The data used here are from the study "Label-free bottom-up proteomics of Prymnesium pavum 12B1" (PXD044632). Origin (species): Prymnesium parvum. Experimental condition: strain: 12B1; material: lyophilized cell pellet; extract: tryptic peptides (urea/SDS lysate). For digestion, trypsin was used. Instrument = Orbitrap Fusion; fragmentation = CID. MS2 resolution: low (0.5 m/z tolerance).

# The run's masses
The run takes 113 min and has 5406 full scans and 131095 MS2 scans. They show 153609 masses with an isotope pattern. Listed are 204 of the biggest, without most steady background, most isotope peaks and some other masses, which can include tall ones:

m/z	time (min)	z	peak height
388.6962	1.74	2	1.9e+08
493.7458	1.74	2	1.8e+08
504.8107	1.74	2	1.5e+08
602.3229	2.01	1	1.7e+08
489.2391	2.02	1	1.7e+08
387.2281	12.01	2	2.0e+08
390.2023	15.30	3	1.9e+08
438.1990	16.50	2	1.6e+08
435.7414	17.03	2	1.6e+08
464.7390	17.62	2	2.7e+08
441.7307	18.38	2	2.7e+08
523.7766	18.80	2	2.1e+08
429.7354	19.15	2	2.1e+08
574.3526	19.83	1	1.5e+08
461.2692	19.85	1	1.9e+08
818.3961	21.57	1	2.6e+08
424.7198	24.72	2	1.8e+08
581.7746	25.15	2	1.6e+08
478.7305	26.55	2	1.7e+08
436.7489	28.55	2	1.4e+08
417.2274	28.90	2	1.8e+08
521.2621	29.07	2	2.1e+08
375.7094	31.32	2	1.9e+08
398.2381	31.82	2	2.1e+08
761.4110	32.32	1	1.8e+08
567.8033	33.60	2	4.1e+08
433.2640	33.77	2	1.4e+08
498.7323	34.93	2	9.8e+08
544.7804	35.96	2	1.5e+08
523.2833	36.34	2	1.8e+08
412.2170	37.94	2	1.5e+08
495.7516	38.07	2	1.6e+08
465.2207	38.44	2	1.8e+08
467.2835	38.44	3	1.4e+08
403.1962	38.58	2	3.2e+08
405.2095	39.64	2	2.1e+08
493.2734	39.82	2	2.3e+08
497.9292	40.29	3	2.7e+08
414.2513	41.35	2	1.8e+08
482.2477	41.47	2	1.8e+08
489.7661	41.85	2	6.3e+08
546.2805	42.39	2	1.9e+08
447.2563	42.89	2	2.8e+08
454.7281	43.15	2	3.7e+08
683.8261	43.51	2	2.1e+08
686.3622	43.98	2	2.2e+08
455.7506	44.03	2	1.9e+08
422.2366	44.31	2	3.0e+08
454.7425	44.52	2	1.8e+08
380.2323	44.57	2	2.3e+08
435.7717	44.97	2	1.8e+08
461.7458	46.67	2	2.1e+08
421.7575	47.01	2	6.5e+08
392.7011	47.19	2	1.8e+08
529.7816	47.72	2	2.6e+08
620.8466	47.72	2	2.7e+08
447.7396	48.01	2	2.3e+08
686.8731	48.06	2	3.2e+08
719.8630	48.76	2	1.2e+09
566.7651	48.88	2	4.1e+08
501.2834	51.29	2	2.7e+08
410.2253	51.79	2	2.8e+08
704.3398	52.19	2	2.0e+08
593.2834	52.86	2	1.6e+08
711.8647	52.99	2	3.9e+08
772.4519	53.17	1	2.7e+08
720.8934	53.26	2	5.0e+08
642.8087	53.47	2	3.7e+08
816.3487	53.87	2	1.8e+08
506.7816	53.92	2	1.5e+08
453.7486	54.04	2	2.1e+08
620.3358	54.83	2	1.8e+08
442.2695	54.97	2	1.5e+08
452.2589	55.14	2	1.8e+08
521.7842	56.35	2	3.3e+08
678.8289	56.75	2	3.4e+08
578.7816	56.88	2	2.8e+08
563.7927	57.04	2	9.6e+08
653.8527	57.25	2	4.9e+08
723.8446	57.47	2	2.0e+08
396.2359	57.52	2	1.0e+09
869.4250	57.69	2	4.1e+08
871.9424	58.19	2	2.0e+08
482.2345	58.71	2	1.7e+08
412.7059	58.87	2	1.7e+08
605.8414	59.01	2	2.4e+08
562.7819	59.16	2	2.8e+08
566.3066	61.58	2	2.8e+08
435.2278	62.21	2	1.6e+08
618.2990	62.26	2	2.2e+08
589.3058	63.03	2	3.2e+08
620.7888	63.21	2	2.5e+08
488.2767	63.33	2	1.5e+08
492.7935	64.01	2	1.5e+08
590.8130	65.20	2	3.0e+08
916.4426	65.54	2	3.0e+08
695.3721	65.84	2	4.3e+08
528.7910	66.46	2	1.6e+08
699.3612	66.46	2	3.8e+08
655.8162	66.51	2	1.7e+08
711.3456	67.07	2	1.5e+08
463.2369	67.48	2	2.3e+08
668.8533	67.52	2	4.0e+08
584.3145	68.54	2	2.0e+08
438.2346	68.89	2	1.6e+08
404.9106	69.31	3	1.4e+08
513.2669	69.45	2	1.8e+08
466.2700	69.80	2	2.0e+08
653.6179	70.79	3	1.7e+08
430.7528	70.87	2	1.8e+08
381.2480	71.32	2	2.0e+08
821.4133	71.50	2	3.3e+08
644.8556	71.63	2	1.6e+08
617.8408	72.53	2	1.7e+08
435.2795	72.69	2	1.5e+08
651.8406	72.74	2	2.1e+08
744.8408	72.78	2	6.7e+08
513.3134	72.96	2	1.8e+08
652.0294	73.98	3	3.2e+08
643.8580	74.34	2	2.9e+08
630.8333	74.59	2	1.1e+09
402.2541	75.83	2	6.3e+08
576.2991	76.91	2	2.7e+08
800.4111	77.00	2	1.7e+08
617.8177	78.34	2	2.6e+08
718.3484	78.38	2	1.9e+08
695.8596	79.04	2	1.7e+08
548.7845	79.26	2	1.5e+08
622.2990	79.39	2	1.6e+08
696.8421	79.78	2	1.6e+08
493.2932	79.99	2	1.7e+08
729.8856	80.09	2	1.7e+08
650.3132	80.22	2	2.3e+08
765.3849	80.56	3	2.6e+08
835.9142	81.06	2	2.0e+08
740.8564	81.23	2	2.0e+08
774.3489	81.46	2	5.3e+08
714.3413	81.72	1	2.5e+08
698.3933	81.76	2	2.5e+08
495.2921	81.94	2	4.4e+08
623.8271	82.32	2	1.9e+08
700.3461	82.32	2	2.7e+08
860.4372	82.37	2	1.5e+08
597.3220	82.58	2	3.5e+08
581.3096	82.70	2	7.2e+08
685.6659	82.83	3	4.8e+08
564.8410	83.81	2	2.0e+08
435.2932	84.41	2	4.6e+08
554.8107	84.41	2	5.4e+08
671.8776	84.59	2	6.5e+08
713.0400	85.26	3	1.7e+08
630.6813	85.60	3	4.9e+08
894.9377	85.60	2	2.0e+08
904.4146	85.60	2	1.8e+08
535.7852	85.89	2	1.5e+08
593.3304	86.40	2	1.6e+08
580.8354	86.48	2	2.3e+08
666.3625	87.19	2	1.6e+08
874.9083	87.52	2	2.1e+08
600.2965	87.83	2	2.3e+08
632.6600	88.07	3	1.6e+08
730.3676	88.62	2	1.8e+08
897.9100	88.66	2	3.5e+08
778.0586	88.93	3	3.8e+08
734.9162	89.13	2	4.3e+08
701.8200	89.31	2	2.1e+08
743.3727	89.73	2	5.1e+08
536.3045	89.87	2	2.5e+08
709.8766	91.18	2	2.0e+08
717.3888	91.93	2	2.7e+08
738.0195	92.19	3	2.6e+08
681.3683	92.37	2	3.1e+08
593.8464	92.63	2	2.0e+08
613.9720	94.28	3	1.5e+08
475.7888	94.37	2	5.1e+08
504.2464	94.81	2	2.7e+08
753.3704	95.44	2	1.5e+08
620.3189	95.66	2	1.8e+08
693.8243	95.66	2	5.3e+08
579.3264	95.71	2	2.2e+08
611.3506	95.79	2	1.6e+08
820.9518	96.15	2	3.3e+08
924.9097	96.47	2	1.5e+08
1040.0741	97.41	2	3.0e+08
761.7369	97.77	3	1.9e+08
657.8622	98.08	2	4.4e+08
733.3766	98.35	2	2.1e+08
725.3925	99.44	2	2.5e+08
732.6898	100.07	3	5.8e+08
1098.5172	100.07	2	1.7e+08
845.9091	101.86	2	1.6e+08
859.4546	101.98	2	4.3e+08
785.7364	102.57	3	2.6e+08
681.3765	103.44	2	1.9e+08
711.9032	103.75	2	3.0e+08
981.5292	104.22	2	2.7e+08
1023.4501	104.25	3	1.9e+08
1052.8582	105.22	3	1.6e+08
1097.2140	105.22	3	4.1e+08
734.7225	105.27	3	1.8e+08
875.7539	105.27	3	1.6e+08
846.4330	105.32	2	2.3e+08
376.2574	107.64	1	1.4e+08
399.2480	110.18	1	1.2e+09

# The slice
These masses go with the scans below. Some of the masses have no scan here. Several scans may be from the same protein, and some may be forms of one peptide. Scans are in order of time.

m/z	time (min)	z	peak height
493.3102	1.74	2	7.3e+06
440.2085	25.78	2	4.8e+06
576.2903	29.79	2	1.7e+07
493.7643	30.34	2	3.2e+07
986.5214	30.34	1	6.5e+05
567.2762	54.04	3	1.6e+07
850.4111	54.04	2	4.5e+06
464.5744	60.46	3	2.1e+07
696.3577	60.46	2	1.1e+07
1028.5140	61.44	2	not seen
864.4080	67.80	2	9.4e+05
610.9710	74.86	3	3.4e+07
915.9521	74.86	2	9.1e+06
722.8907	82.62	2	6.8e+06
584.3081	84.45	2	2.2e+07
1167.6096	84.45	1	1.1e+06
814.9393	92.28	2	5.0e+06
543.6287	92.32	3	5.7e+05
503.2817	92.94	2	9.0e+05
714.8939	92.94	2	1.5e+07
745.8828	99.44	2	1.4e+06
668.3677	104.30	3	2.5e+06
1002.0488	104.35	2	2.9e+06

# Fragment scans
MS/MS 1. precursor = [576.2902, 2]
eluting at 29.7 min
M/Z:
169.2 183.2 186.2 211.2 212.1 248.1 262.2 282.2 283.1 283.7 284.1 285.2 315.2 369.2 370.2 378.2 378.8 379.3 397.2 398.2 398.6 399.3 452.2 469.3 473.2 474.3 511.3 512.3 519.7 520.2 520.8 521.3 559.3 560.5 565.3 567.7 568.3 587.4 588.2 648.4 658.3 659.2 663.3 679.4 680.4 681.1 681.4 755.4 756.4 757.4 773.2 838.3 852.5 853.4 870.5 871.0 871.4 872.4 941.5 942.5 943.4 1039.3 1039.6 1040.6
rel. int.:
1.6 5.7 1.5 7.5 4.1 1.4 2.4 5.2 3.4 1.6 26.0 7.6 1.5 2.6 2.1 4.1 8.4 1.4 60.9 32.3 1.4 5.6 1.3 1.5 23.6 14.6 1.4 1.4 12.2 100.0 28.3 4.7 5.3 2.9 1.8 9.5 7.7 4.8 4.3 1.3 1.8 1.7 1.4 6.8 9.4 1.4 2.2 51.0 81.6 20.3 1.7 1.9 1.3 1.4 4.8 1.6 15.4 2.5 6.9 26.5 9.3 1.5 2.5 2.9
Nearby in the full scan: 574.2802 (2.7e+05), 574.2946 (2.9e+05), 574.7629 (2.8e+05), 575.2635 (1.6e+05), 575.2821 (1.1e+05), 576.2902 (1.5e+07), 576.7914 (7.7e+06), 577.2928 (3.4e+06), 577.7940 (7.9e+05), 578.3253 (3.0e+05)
Top candidate: IPADPANPNSR
How sure: almost certain
From: Acetyl-CoA carboxylase (AB1Y20_014521, A0AB34IBJ9)
Identified fragments: {"y10 2+": 520.2, "b4": 397.2, "y7": 755.4, "y4": 473.2, "b2": 211.2, "y9": 941.5, "b7": 679.4, "a2": 183.2, "b3": 282.2, "y5": 587.4, "y8": 870.5, "y7 2+": 378.2, "y2": 262.2, "b6": 565.3}

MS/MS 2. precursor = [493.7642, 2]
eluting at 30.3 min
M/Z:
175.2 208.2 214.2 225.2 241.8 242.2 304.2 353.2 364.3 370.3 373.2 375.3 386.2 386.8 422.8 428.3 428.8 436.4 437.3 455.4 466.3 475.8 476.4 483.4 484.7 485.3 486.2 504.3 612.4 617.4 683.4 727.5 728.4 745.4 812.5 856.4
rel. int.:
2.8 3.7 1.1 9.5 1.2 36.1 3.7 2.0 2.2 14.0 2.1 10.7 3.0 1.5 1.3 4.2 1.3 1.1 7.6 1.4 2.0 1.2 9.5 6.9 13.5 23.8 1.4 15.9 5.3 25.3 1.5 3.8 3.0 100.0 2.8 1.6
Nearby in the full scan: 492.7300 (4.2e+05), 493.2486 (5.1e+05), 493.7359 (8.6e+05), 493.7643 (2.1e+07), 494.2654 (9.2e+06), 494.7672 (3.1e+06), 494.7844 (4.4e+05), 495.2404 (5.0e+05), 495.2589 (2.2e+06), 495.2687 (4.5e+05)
Top candidate: LQQLEAER
How sure: almost certain
From: Acetyl-CoA carboxylase (AB1Y20_014521, A0AB34IBJ9)
Identified fragments: {"y6": 745.4, "b2": 242.2, "y5": 617.4, "y4": 504.3, "b3": 370.3, "prec-H2O 2+": 484.7, "y3": 375.3, "b2-NH3": 225.2, "y7 2+": 437.3, "b4": 483.4, "b5": 612.4, "y7-H2O 2+": 428.3, "y6-H2O": 727.5, "y2": 304.2, "b7": 812.5, "y1": 175.2, "y6-H2O 2+": 364.3, "y6 2+": 373.2, "b3-NH3": 353.2, "b4-NH3": 466.3, "a2": 214.2}

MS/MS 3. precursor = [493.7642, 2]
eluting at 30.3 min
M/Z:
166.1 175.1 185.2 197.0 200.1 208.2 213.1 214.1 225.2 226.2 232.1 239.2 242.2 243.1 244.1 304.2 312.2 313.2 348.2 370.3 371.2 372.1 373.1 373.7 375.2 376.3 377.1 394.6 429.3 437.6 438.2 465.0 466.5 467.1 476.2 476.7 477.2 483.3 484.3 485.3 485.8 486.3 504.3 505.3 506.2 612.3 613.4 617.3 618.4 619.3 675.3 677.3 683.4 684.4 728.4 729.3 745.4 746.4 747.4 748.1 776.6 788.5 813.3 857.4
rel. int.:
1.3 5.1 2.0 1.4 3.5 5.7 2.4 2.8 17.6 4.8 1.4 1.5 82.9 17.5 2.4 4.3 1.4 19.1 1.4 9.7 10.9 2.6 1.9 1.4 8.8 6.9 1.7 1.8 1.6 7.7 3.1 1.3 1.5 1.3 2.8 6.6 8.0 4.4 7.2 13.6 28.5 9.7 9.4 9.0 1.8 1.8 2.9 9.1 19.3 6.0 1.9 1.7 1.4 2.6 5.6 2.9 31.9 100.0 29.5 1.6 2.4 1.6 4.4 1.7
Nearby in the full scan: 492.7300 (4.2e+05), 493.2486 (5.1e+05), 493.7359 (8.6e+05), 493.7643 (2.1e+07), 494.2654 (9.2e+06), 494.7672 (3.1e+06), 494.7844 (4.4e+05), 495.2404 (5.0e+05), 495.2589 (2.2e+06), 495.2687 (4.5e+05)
Same precursor as scan 2 and at about the same time. Shared peaks include that scan's b3, b4, y1, y2, y3, y4, y5 and y6.
Top candidate: LQQLEAER
How sure: almost certain
From: Acetyl-CoA carboxylase (AB1Y20_014521, A0AB34IBJ9)
Identified fragments: {"b2": 242.2, "y6": 745.4, "b2-NH3": 225.2, "b3": 370.3, "y4": 504.3, "y5": 617.3, "y3": 375.2, "y6-NH3": 728.4, "y1": 175.1, "b4": 483.3, "y2": 304.2, "y6-NH3 13C": 729.3, "a2": 214.1}

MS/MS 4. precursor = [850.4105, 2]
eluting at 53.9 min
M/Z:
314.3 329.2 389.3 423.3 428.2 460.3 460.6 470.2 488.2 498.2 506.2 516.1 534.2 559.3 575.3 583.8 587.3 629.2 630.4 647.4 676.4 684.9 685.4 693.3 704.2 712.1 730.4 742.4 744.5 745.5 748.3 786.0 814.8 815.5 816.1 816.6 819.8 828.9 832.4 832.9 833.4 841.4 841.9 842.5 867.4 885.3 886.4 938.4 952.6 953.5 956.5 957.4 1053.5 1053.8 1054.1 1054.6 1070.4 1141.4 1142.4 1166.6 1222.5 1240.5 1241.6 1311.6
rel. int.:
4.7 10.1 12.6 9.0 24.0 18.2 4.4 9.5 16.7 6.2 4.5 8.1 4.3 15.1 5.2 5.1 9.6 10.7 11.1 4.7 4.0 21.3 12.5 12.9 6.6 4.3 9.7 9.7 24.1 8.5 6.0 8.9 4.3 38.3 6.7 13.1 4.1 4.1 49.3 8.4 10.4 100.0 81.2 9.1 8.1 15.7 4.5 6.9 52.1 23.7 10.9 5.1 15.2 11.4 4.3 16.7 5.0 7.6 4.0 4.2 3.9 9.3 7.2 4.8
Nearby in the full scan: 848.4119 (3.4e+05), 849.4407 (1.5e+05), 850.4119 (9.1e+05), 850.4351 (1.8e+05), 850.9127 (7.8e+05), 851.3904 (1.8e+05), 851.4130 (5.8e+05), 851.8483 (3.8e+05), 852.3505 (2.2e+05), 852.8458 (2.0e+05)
Top candidate: ESDSDLTHANAVATIR
How sure: almost certain
From: Acetyl-CoA carboxylase (AB1Y20_014521, A0AB34IBJ9)
Identified fragments: {"prec-H2O 2+": 841.4, "y9": 952.6, "y8": 815.5, "y7": 744.5, "y9 13C": 953.5, "y13 2+": 684.9, "y4": 460.3, "b8": 885.3, "b10-NH3 or y10": 1053.5, "y5": 559.3, "y3": 389.3, "y6": 630.4, "b9": 956.5, "b6-H2O": 629.2, "b7-H2O": 730.4, "y14 2+": 742.4, "b12": 1240.5, "y15 2+": 786.0, "y7 13C": 745.5, "b8-H2O": 867.4, "b5-H2O": 516.1, "b11": 1141.4, "b12 13C": 1241.6, "b9-H2O": 938.4, "b7": 748.3, "b9 13C": 957.4, "y11 2+": 583.8, "b10": 1070.4, "b13": 1311.6, "b3-H2O": 314.3, "b8 13C": 886.4, "a5": 506.2, "b5": 534.2, "y11": 1166.6, "b11 13C": 1142.4, "b12-H2O": 1222.5}

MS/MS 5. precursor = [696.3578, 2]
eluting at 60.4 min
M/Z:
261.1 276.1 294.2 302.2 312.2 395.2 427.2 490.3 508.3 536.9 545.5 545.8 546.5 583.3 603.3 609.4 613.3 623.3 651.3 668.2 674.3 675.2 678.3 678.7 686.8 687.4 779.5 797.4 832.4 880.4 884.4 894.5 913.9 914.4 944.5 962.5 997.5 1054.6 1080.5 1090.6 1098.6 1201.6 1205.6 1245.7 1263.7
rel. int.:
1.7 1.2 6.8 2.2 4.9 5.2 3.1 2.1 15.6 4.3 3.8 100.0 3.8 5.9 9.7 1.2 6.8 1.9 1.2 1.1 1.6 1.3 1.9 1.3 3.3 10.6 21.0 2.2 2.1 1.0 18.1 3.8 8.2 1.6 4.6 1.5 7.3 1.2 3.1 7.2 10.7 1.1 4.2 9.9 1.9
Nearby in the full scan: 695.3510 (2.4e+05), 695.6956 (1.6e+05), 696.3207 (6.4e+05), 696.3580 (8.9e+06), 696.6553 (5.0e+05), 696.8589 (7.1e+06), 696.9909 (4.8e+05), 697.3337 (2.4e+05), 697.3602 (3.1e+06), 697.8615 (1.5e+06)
Top candidate: SVDPVDRDITFK
How sure: almost certain
From: Acetyl-CoA carboxylase (AB1Y20_014521, A0AB34IBJ9)
Identified fragments: {"y9 2+": 545.8, "y6": 779.5, "b8": 884.4, "y4": 508.3, "b10": 1098.6, "prec-H2O 2+": 687.4, "b11": 1245.7, "y10 2+": 603.3, "b9": 997.5, "y9": 1090.6, "y2": 294.2, "b6": 613.3, "y3": 395.2, "y9-H2O 2+": 536.9, "y10": 1205.6, "y7": 894.5, "b10-H2O": 1080.5, "b3": 302.2, "y4-H2O": 490.3}

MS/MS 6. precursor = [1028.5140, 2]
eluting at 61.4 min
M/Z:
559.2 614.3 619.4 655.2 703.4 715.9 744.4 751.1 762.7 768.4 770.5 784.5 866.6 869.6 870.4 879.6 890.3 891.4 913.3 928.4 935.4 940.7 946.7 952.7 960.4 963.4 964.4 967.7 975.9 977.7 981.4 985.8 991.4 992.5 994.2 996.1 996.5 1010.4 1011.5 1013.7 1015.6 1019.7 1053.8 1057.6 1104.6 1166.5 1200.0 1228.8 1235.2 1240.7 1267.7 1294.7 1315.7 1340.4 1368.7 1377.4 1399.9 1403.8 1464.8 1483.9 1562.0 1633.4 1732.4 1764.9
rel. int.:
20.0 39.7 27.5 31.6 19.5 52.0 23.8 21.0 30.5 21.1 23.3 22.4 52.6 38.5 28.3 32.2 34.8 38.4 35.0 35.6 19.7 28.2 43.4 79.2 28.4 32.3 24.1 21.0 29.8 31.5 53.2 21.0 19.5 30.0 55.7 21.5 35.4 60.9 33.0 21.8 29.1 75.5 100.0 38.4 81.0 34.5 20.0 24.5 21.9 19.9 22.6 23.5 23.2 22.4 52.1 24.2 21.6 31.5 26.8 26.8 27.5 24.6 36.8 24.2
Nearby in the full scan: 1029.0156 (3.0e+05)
Compared with scan 4, the neutral mass is about 356.21 Da heavier. Shared peaks include scan 4's y5, y7, y9 and y11. Moved by the same mass: that scan's b5 to 890.3 (b8 here), b7 to 1104.6 (b10 here).
Top candidate: DLKESDSDLTHANAVATIR
How sure: highly likely
From: Acetyl-CoA carboxylase (AB1Y20_014521, A0AB34IBJ9)
Identified fragments: {"y10": 1053.8, "b10": 1104.6, "y9": 952.7, "prec-H2O 2+": 1019.7, "y13": 1368.7, "b8": 890.3, "y11": 1166.5, "y14": 1483.9, "y7": 744.4, "b12-H2O": 1294.7, "y5": 559.2, "y9-NH3": 935.4}

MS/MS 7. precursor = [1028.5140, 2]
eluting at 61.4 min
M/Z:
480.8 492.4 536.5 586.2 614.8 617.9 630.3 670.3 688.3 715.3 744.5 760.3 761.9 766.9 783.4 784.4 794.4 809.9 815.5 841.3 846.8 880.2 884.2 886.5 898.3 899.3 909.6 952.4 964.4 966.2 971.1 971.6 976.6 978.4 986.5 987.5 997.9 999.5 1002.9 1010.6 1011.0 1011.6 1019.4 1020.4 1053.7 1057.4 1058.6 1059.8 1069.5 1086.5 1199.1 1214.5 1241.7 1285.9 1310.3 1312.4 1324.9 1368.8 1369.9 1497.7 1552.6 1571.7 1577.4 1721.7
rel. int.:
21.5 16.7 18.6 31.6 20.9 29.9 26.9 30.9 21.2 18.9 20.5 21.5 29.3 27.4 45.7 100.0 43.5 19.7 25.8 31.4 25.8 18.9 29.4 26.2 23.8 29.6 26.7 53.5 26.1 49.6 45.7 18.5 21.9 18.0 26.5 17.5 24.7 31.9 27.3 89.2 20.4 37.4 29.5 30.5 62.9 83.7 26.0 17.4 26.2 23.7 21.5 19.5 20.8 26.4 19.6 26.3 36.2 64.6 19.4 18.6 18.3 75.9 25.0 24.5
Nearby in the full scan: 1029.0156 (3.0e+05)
Same precursor as scan 6 and at about the same time. Recurring here: that scan's y7, y9, y10 and y13.
Top candidate: DLKESDSDLTHANAVATIR
How sure: highly likely
From: Acetyl-CoA carboxylase (AB1Y20_014521, A0AB34IBJ9)
Identified fragments: {"y13": 1368.8, "y10": 1053.7, "y9": 952.4, "y18 2+": 971.1, "b6-H2O": 670.3, "prec-NH3 2+": 1020.4, "prec-H2O 2+": 1019.4, "y6": 630.3, "b9-NH3": 986.5, "y8": 815.5, "b10-H2O": 1086.5, "b6": 688.3, "b11": 1241.7, "y7": 744.5, "y13 13C": 1369.9, "b14": 1497.7, "b9-NH3 13C": 987.5}

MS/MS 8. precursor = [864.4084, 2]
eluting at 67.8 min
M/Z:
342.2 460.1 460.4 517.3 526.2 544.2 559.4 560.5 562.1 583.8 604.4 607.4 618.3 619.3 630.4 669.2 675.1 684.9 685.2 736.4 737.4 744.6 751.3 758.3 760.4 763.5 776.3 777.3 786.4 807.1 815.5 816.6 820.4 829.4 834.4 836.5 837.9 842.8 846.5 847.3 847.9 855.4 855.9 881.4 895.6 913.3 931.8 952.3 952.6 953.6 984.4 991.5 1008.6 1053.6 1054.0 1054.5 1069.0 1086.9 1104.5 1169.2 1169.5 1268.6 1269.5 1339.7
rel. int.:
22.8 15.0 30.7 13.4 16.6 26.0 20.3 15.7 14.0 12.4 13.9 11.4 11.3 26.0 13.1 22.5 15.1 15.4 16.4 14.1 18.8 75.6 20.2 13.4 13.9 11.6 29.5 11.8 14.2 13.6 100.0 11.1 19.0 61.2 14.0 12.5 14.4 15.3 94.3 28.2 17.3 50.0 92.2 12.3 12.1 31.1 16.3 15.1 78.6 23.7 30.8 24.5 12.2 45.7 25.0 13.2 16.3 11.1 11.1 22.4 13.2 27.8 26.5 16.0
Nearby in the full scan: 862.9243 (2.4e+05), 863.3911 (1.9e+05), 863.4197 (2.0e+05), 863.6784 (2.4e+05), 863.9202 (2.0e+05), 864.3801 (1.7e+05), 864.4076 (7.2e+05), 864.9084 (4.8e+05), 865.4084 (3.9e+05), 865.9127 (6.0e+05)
Top candidate: none found

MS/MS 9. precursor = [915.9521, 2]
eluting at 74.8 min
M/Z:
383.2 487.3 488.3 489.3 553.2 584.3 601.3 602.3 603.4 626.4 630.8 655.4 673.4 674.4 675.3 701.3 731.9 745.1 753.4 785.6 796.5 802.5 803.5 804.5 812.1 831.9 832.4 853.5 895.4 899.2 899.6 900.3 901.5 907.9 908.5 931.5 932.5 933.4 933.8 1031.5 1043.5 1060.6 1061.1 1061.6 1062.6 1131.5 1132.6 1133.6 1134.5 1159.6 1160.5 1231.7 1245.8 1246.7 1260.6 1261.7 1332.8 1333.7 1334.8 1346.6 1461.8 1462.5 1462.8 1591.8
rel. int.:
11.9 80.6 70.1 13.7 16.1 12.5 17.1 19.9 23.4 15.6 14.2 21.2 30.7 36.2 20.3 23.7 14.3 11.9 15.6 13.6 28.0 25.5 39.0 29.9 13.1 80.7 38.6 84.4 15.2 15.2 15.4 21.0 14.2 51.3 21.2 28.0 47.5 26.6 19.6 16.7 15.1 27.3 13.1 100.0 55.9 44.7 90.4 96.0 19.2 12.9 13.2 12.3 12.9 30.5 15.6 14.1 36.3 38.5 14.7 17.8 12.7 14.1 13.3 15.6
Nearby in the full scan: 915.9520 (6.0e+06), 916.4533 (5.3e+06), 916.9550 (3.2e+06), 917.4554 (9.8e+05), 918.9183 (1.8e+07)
Top candidate: AVAEESLAEEEADALRK
How sure: highly likely
From: Acetyl-CoA carboxylase (AB1Y20_014521, A0AB34IBJ9)
Identified fragments: {"y4": 487.3, "prec-NH3 2+": 907.9, "y10": 1131.5, "y6": 673.4, "y8": 931.5, "y9": 1060.6, "y7": 802.5, "y6-H2O": 655.4, "b9": 900.3, "y5": 602.3, "b8-H2O": 753.4, "y9-NH3": 1043.5, "b9 13C": 901.5, "y5-H2O": 584.3}

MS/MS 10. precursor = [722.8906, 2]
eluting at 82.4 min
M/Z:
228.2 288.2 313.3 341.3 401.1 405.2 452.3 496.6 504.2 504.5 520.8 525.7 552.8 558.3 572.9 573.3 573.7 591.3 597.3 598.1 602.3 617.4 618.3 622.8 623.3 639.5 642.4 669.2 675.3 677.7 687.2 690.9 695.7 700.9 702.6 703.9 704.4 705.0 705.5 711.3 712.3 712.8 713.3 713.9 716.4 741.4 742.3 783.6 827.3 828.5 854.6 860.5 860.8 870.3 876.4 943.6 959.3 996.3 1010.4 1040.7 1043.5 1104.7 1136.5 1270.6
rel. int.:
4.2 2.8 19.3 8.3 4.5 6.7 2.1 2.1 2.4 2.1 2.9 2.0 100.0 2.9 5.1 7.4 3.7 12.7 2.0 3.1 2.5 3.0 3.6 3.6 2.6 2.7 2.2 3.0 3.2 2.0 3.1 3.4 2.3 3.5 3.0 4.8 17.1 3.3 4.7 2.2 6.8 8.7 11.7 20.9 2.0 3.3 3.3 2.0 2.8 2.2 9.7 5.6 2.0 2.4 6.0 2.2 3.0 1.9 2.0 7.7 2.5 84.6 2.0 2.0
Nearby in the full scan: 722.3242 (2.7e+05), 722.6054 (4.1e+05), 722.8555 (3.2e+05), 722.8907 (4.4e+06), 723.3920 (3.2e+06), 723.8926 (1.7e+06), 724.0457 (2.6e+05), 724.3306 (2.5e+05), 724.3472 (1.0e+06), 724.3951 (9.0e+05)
Top candidate: LGGIPM[+15.9949]GVISVETR
How sure: almost certain
From: Acetyl-CoA carboxylase (AB1Y20_014521, A0AB34IBJ9)
Identified fragments: {"y10 2+": 552.8, "y10": 1104.7, "prec-H2O 2+": 713.9, "a4": 313.3, "y6": 704.4, "y5": 591.3, "b9": 854.6, "b4": 341.3, "b11": 1040.7, "y5-H2O": 573.3, "y3": 405.2, "y8": 860.5, "b3": 228.2, "b8": 741.4, "b7": 642.4, "b13": 1270.6}

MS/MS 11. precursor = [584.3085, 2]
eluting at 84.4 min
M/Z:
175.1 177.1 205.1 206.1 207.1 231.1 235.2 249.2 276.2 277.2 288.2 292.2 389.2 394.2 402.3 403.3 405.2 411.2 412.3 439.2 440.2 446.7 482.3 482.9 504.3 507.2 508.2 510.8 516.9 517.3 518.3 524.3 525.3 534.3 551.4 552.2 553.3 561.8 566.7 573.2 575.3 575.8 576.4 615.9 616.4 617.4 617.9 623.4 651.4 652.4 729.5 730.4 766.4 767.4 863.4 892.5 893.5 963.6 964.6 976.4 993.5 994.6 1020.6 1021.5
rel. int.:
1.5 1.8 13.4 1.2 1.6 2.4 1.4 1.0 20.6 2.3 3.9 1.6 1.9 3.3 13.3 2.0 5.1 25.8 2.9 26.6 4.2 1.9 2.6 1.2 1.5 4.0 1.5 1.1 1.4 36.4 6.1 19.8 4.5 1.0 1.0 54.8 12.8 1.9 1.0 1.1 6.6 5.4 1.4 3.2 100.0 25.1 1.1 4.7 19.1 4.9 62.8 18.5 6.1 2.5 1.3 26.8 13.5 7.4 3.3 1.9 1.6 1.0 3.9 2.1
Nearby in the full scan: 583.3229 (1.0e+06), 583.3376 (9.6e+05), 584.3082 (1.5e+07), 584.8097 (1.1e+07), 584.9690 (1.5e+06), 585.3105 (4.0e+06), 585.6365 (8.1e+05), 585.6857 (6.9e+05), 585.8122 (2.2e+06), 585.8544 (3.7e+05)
Top candidate: FGAYIVDNLR
How sure: almost certain
From: Acetyl-CoA carboxylase (AB1Y20_014521, A0AB34IBJ9)
Identified fragments: {"y5": 616.4, "y6": 729.5, "b5": 552.2, "y4": 517.3, "y7": 892.5, "b4": 439.2, "a4": 411.2, "y5 13C": 617.4, "b3": 276.2, "a5": 524.3, "b6": 651.4, "y6 13C": 730.4, "y7 13C": 893.5, "b2": 205.1, "y3": 402.3, "b5 13C": 553.3, "y8": 963.6, "prec-H2O 2+": 575.3, "y4 13C": 518.3, "b7": 766.4, "b6 13C": 652.4, "a6": 623.4, "b4 13C": 440.2, "y9": 1020.6, "y2": 288.2, "y8 13C": 964.6, "y8 2+": 482.3, "b7 13C": 767.4, "y9 13C": 1021.5, "y3 13C": 403.3, "b9": 993.5, "b9 13C": 994.6}

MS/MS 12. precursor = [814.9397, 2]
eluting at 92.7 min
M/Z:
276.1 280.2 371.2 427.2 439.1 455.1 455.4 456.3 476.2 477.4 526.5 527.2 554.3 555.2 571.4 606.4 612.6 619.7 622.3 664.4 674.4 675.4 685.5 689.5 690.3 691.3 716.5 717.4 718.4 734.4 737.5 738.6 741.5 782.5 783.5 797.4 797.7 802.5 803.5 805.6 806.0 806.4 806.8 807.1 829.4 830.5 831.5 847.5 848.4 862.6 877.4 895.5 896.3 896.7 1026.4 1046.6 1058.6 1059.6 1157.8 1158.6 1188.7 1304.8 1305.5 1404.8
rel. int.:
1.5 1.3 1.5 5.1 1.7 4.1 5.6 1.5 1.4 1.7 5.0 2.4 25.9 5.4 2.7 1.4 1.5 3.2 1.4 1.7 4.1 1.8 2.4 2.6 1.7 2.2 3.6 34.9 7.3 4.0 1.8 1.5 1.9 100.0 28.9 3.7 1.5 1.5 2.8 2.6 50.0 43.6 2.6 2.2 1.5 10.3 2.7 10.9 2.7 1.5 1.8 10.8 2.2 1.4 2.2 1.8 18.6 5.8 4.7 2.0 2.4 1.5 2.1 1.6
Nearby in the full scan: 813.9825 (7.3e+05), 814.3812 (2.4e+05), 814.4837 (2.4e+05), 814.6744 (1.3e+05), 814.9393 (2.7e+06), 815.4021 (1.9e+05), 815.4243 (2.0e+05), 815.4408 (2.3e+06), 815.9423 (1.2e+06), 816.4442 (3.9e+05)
Top candidate: QPVFVYIPPNGELR
How sure: highly likely
From: Acetyl-CoA carboxylase (AB1Y20_014521, A0AB34IBJ9)
Identified fragments: {"y7": 782.5, "prec-H2O 2+": 806.0, "b6-NH3": 717.4, "y7 13C": 783.5, "b5-NH3": 554.3, "y9": 1058.6, "b7": 847.5, "y8": 895.5, "b7-NH3": 830.5, "b6-NH3 13C": 718.4, "y9 13C": 1059.6, "b5-NH3 13C": 555.2, "y10": 1157.8, "b6": 734.4, "b6-H2O": 716.5, "b7-NH3 13C": 831.5, "b5": 571.4, "b7 13C": 848.4, "y6": 685.5, "y8 13C": 896.3, "y10 13C": 1158.6}

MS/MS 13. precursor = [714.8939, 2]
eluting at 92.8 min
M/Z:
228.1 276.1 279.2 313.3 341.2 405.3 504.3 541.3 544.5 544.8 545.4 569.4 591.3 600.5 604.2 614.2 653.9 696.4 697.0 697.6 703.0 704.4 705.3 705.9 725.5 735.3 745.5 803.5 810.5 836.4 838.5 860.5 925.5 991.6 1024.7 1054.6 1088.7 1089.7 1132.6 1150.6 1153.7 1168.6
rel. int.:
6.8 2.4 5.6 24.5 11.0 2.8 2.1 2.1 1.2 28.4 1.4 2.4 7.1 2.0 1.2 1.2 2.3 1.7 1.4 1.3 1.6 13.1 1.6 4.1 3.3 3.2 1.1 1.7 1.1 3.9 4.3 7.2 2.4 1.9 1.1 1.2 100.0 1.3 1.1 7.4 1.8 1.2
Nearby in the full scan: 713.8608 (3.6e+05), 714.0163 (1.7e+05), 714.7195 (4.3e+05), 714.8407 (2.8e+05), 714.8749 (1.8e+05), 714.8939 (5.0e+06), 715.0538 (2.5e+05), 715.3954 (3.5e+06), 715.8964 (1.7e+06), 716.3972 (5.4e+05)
Against scan 10, the neutral mass is about 15.99 Da lighter. Shared peaks include that scan's b3, b4, y3, y5, y6 and y8. Shifted by that mass, divided by the ion's charge: scan 10's b8 to 725.5, b9 to 838.5, b11 to 1024.7, y10 to 1088.7, y10 2+ to 544.8.
Top candidate: LGGIPMGVISVETR
How sure: almost certain
From: Acetyl-CoA carboxylase (AB1Y20_014521, A0AB34IBJ9)
Identified fragments: {"y10": 1088.7, "y10 2+": 544.8, "a4": 313.3, "y6": 704.4, "b4": 341.2, "y8": 860.5, "y5": 591.3, "b3": 228.1, "b9": 838.5, "prec-H2O 2+": 705.9, "b8": 725.5, "y3": 405.3, "b6": 569.4, "b10": 925.5, "y2": 276.1, "a6": 541.3, "y4": 504.3, "b12": 1153.7, "y6 13C": 705.3, "y10 13C": 1089.7, "b11": 1024.7}

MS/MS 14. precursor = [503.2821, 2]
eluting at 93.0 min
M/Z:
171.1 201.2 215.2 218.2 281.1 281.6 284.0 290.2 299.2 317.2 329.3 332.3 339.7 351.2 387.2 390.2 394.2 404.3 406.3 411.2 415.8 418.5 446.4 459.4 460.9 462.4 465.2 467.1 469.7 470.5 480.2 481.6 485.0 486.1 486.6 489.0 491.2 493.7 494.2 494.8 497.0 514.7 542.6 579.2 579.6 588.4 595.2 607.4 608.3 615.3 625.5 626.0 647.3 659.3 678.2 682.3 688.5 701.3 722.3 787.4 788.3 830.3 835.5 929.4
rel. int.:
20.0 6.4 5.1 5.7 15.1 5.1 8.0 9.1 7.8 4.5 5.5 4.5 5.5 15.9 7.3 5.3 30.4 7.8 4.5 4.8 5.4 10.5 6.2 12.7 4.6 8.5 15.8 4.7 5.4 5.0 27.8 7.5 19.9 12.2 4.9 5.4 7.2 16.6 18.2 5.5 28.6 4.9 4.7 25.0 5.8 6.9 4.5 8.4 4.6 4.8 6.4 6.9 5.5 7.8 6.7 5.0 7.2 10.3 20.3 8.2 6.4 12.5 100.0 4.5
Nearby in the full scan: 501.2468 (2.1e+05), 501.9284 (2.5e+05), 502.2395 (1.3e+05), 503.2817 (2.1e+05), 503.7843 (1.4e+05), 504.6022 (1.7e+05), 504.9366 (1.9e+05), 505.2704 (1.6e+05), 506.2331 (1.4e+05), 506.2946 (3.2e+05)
Top candidate: AVLDFLEAK
How sure: almost certain
From: Acetyl-CoA carboxylase (AB1Y20_014521, A0AB34IBJ9)
Identified fragments: {"y7": 835.5, "y6": 722.3, "b2": 171.1, "prec-H2O 2+": 494.2, "y7 2+": 418.5, "y5": 607.4, "b6": 659.3, "y2-NH3": 201.2, "y2": 218.2}

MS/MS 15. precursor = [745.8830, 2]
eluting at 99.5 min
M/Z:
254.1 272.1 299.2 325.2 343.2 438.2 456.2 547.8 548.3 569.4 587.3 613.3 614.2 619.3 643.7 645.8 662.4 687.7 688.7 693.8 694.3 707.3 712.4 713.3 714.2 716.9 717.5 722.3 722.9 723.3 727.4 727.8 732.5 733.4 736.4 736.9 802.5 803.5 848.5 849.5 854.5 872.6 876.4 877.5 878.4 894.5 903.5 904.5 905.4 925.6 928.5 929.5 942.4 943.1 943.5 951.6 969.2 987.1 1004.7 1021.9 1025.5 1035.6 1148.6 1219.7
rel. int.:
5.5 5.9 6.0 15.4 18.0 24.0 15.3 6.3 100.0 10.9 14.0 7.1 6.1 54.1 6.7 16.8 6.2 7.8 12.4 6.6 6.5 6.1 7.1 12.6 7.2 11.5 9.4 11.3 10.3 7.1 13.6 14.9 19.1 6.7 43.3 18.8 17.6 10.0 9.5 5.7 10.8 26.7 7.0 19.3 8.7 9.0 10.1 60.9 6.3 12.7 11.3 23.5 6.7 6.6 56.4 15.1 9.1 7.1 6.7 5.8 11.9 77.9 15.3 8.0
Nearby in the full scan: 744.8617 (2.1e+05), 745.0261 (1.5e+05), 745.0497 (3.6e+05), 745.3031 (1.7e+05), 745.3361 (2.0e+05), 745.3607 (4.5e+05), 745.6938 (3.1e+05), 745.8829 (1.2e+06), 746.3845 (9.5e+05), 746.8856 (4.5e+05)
Top candidate: SIAAIMN[+0.9840]GLAPEFR
How sure: highly likely
From: Acetyl-CoA carboxylase (AB1Y20_014521, A0AB34IBJ9)
Identified fragments: {"y4": 548.3, "y9": 1035.6, "y8": 904.5, "b10": 943.5, "y5": 619.3, "prec-H2O 2+": 736.4, "b9": 872.6, "b5-H2O": 438.2, "y6": 732.5, "b4": 343.2, "y12 2+": 645.8, "b4-H2O": 325.2, "b5": 456.2, "y10": 1148.6, "b6": 587.3, "b10-H2O": 925.6, "b6-H2O": 569.4, "b9-H2O": 854.5, "y11": 1219.7, "y6 13C": 733.4, "y8 13C": 905.4, "b3": 272.1, "b3-H2O": 254.1}

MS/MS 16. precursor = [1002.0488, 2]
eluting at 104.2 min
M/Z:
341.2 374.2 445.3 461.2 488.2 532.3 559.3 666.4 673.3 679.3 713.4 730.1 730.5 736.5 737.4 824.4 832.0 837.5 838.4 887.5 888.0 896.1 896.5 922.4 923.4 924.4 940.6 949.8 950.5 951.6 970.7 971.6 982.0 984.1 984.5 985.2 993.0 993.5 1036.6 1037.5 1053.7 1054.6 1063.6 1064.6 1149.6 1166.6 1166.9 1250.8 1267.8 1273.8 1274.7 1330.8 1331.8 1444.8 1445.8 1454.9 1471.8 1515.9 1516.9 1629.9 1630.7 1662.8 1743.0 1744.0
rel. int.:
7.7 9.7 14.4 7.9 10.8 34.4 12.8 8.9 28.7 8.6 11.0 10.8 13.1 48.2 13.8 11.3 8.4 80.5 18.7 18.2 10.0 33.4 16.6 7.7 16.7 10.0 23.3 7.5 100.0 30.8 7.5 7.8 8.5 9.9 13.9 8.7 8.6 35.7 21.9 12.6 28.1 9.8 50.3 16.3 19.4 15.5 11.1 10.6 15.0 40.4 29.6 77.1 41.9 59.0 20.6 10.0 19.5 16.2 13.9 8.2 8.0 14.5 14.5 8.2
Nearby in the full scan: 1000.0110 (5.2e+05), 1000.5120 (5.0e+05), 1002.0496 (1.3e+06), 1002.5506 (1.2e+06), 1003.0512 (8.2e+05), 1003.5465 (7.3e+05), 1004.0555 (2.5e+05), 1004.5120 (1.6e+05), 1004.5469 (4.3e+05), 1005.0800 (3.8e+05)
Top candidate: VIQM[+15.9949]ANGPIILTGFSALNK
How sure: almost certain
From: Acetyl-CoA carboxylase (AB1Y20_014521, A0AB34IBJ9)
Identified fragments: {"y9": 950.5, "y8": 837.5, "y13": 1330.8, "y14": 1444.8, "y10": 1063.6, "y7": 736.5, "y13 13C": 1331.8, "y12": 1273.8, "y5": 532.3, "y17 2+": 896.1, "y9 13C": 951.6, "y12 13C": 1274.7, "b6": 673.3, "b10": 1053.7, "b9": 940.6, "b10-NH3": 1036.6, "y14 13C": 1445.8, "b14": 1471.8, "b11-NH3": 1149.6, "y8 13C": 838.4, "b9-NH3": 923.4, "y10 13C": 1064.6, "y15": 1515.9, "b11": 1166.6, "b12": 1267.8, "y16": 1662.8, "b17": 1743.0, "y4": 445.3, "y15 13C": 1516.9, "y7 13C": 737.4, "b7": 730.5, "b5": 559.3, "b10-NH3 13C": 1037.5, "b7-NH3": 713.4, "b4": 488.2, "b12-NH3": 1250.8, "b9-NH3 13C": 924.4, "b10 13C": 1054.6, "y3": 374.2, "prec-H2O 2+": 993.0, "y6": 679.3, "y16 2+": 832.0, "b16": 1629.9, "b17 13C": 1744.0, "b3": 341.2, "b9-H2O": 922.4}

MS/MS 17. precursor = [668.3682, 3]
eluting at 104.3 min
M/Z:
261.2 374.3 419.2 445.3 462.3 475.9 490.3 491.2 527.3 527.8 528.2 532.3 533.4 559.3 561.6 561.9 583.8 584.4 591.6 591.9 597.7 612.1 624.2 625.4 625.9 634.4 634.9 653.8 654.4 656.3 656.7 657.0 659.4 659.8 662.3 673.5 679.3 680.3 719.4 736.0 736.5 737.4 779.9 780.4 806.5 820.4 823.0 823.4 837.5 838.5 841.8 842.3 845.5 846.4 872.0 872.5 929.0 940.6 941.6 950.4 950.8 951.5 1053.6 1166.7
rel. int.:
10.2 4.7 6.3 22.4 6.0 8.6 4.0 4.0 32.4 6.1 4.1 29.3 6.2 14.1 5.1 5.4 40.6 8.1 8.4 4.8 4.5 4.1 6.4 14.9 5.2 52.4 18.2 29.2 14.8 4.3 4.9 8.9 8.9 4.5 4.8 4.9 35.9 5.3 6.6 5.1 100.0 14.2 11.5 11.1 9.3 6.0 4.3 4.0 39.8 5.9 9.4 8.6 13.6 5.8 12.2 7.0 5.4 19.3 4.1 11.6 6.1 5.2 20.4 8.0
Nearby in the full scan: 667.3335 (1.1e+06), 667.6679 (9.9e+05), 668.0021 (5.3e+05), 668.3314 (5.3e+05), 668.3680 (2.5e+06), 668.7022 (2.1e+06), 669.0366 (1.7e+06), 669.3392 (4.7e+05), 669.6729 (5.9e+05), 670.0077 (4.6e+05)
Same neutral mass as scan 16, at another charge and at about the same time. Recurring here: that scan's b9, b10, b11, y3, y4, y6, y7 and y8.
Top candidate: VIQM[+15.9949]ANGPIILTGFSALNK
How sure: almost certain
From: Acetyl-CoA carboxylase (AB1Y20_014521, A0AB34IBJ9)
Identified fragments: {"y7": 736.5, "b12 2+": 634.4, "b11 2+": 583.8, "y8": 837.5, "y6": 679.3, "b10 2+": 527.3, "y5 or y10 2+": 532.3, "b13-H2O 2+": 653.8, "y4": 445.3, "b10": 1053.6, "b9": 940.6, "b12-H2O 2+": 625.4, "y7 13C": 737.4, "b5": 559.3, "b17 2+": 872.0, "b15 2+": 779.9, "y2": 261.2, "b16-H2O 2+": 806.5, "y13-H2O 2+": 657.0, "y9 2+": 475.9, "b11": 1166.7, "y7-NH3": 719.4, "y8 13C": 838.5, "b18 2+": 929.0, "y6 13C": 680.3, "y3": 374.3, "b9 13C": 941.6}

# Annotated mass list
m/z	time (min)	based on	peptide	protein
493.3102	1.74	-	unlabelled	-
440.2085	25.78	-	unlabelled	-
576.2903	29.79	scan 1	IPADPANPNSR	Acetyl-CoA carboxylase (A0AB34IBJ9)
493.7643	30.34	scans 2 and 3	LQQLEAER	Acetyl-CoA carboxylase (A0AB34IBJ9)
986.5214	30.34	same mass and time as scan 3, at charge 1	LQQLEAER	Acetyl-CoA carboxylase (A0AB34IBJ9)
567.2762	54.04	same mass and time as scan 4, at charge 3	ESDSDLTHANAVATIR	Acetyl-CoA carboxylase (A0AB34IBJ9)
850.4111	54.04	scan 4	ESDSDLTHANAVATIR	Acetyl-CoA carboxylase (A0AB34IBJ9)
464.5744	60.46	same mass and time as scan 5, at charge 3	SVDPVDRDITFK	Acetyl-CoA carboxylase (A0AB34IBJ9)
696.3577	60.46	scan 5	SVDPVDRDITFK	Acetyl-CoA carboxylase (A0AB34IBJ9)
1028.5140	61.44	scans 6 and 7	DLKESDSDLTHANAVATIR	Acetyl-CoA carboxylase (A0AB34IBJ9)
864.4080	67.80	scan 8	unlabelled	-
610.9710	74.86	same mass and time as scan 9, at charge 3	AVAEESLAEEEADALRK	Acetyl-CoA carboxylase (A0AB34IBJ9)
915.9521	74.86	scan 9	AVAEESLAEEEADALRK	Acetyl-CoA carboxylase (A0AB34IBJ9)
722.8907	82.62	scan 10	LGGIPM[+15.9949]GVISVETR	Acetyl-CoA carboxylase (A0AB34IBJ9)
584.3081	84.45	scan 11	FGAYIVDNLR	Acetyl-CoA carboxylase (A0AB34IBJ9)
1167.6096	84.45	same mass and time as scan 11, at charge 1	FGAYIVDNLR	Acetyl-CoA carboxylase (A0AB34IBJ9)
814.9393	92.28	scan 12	QPVFVYIPPNGELR	Acetyl-CoA carboxylase (A0AB34IBJ9)
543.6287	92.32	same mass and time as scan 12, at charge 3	QPVFVYIPPNGELR	Acetyl-CoA carboxylase (A0AB34IBJ9)
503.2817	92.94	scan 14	AVLDFLEAK	Acetyl-CoA carboxylase (A0AB34IBJ9)
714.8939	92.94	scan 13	LGGIPMGVISVETR	Acetyl-CoA carboxylase (A0AB34IBJ9)
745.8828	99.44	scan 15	SIAAIMN[+0.9840]GLAPEFR	Acetyl-CoA carboxylase (A0AB34IBJ9)
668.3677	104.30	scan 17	VIQM[+15.9949]ANGPIILTGFSALNK	Acetyl-CoA carboxylase (A0AB34IBJ9)
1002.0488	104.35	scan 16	VIQM[+15.9949]ANGPIILTGFSALNK	Acetyl-CoA carboxylase (A0AB34IBJ9)

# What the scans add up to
- Scans 1, 2, 3, 4, 5, 6, 7, 9, 10, 11, 12, 13, 14, 15, 16 and 17: 12 peptides of Acetyl-CoA carboxylase (AB1Y20_014521, A0AB34IBJ9). These scans cover residues 1712-1730, 1789-1800, 1850-1863, 1869-1879, 1936-1945, 1949-1962, 2017-2041, 2106-2124, 2137-2145 and 2164-2177 of its 2184 residues.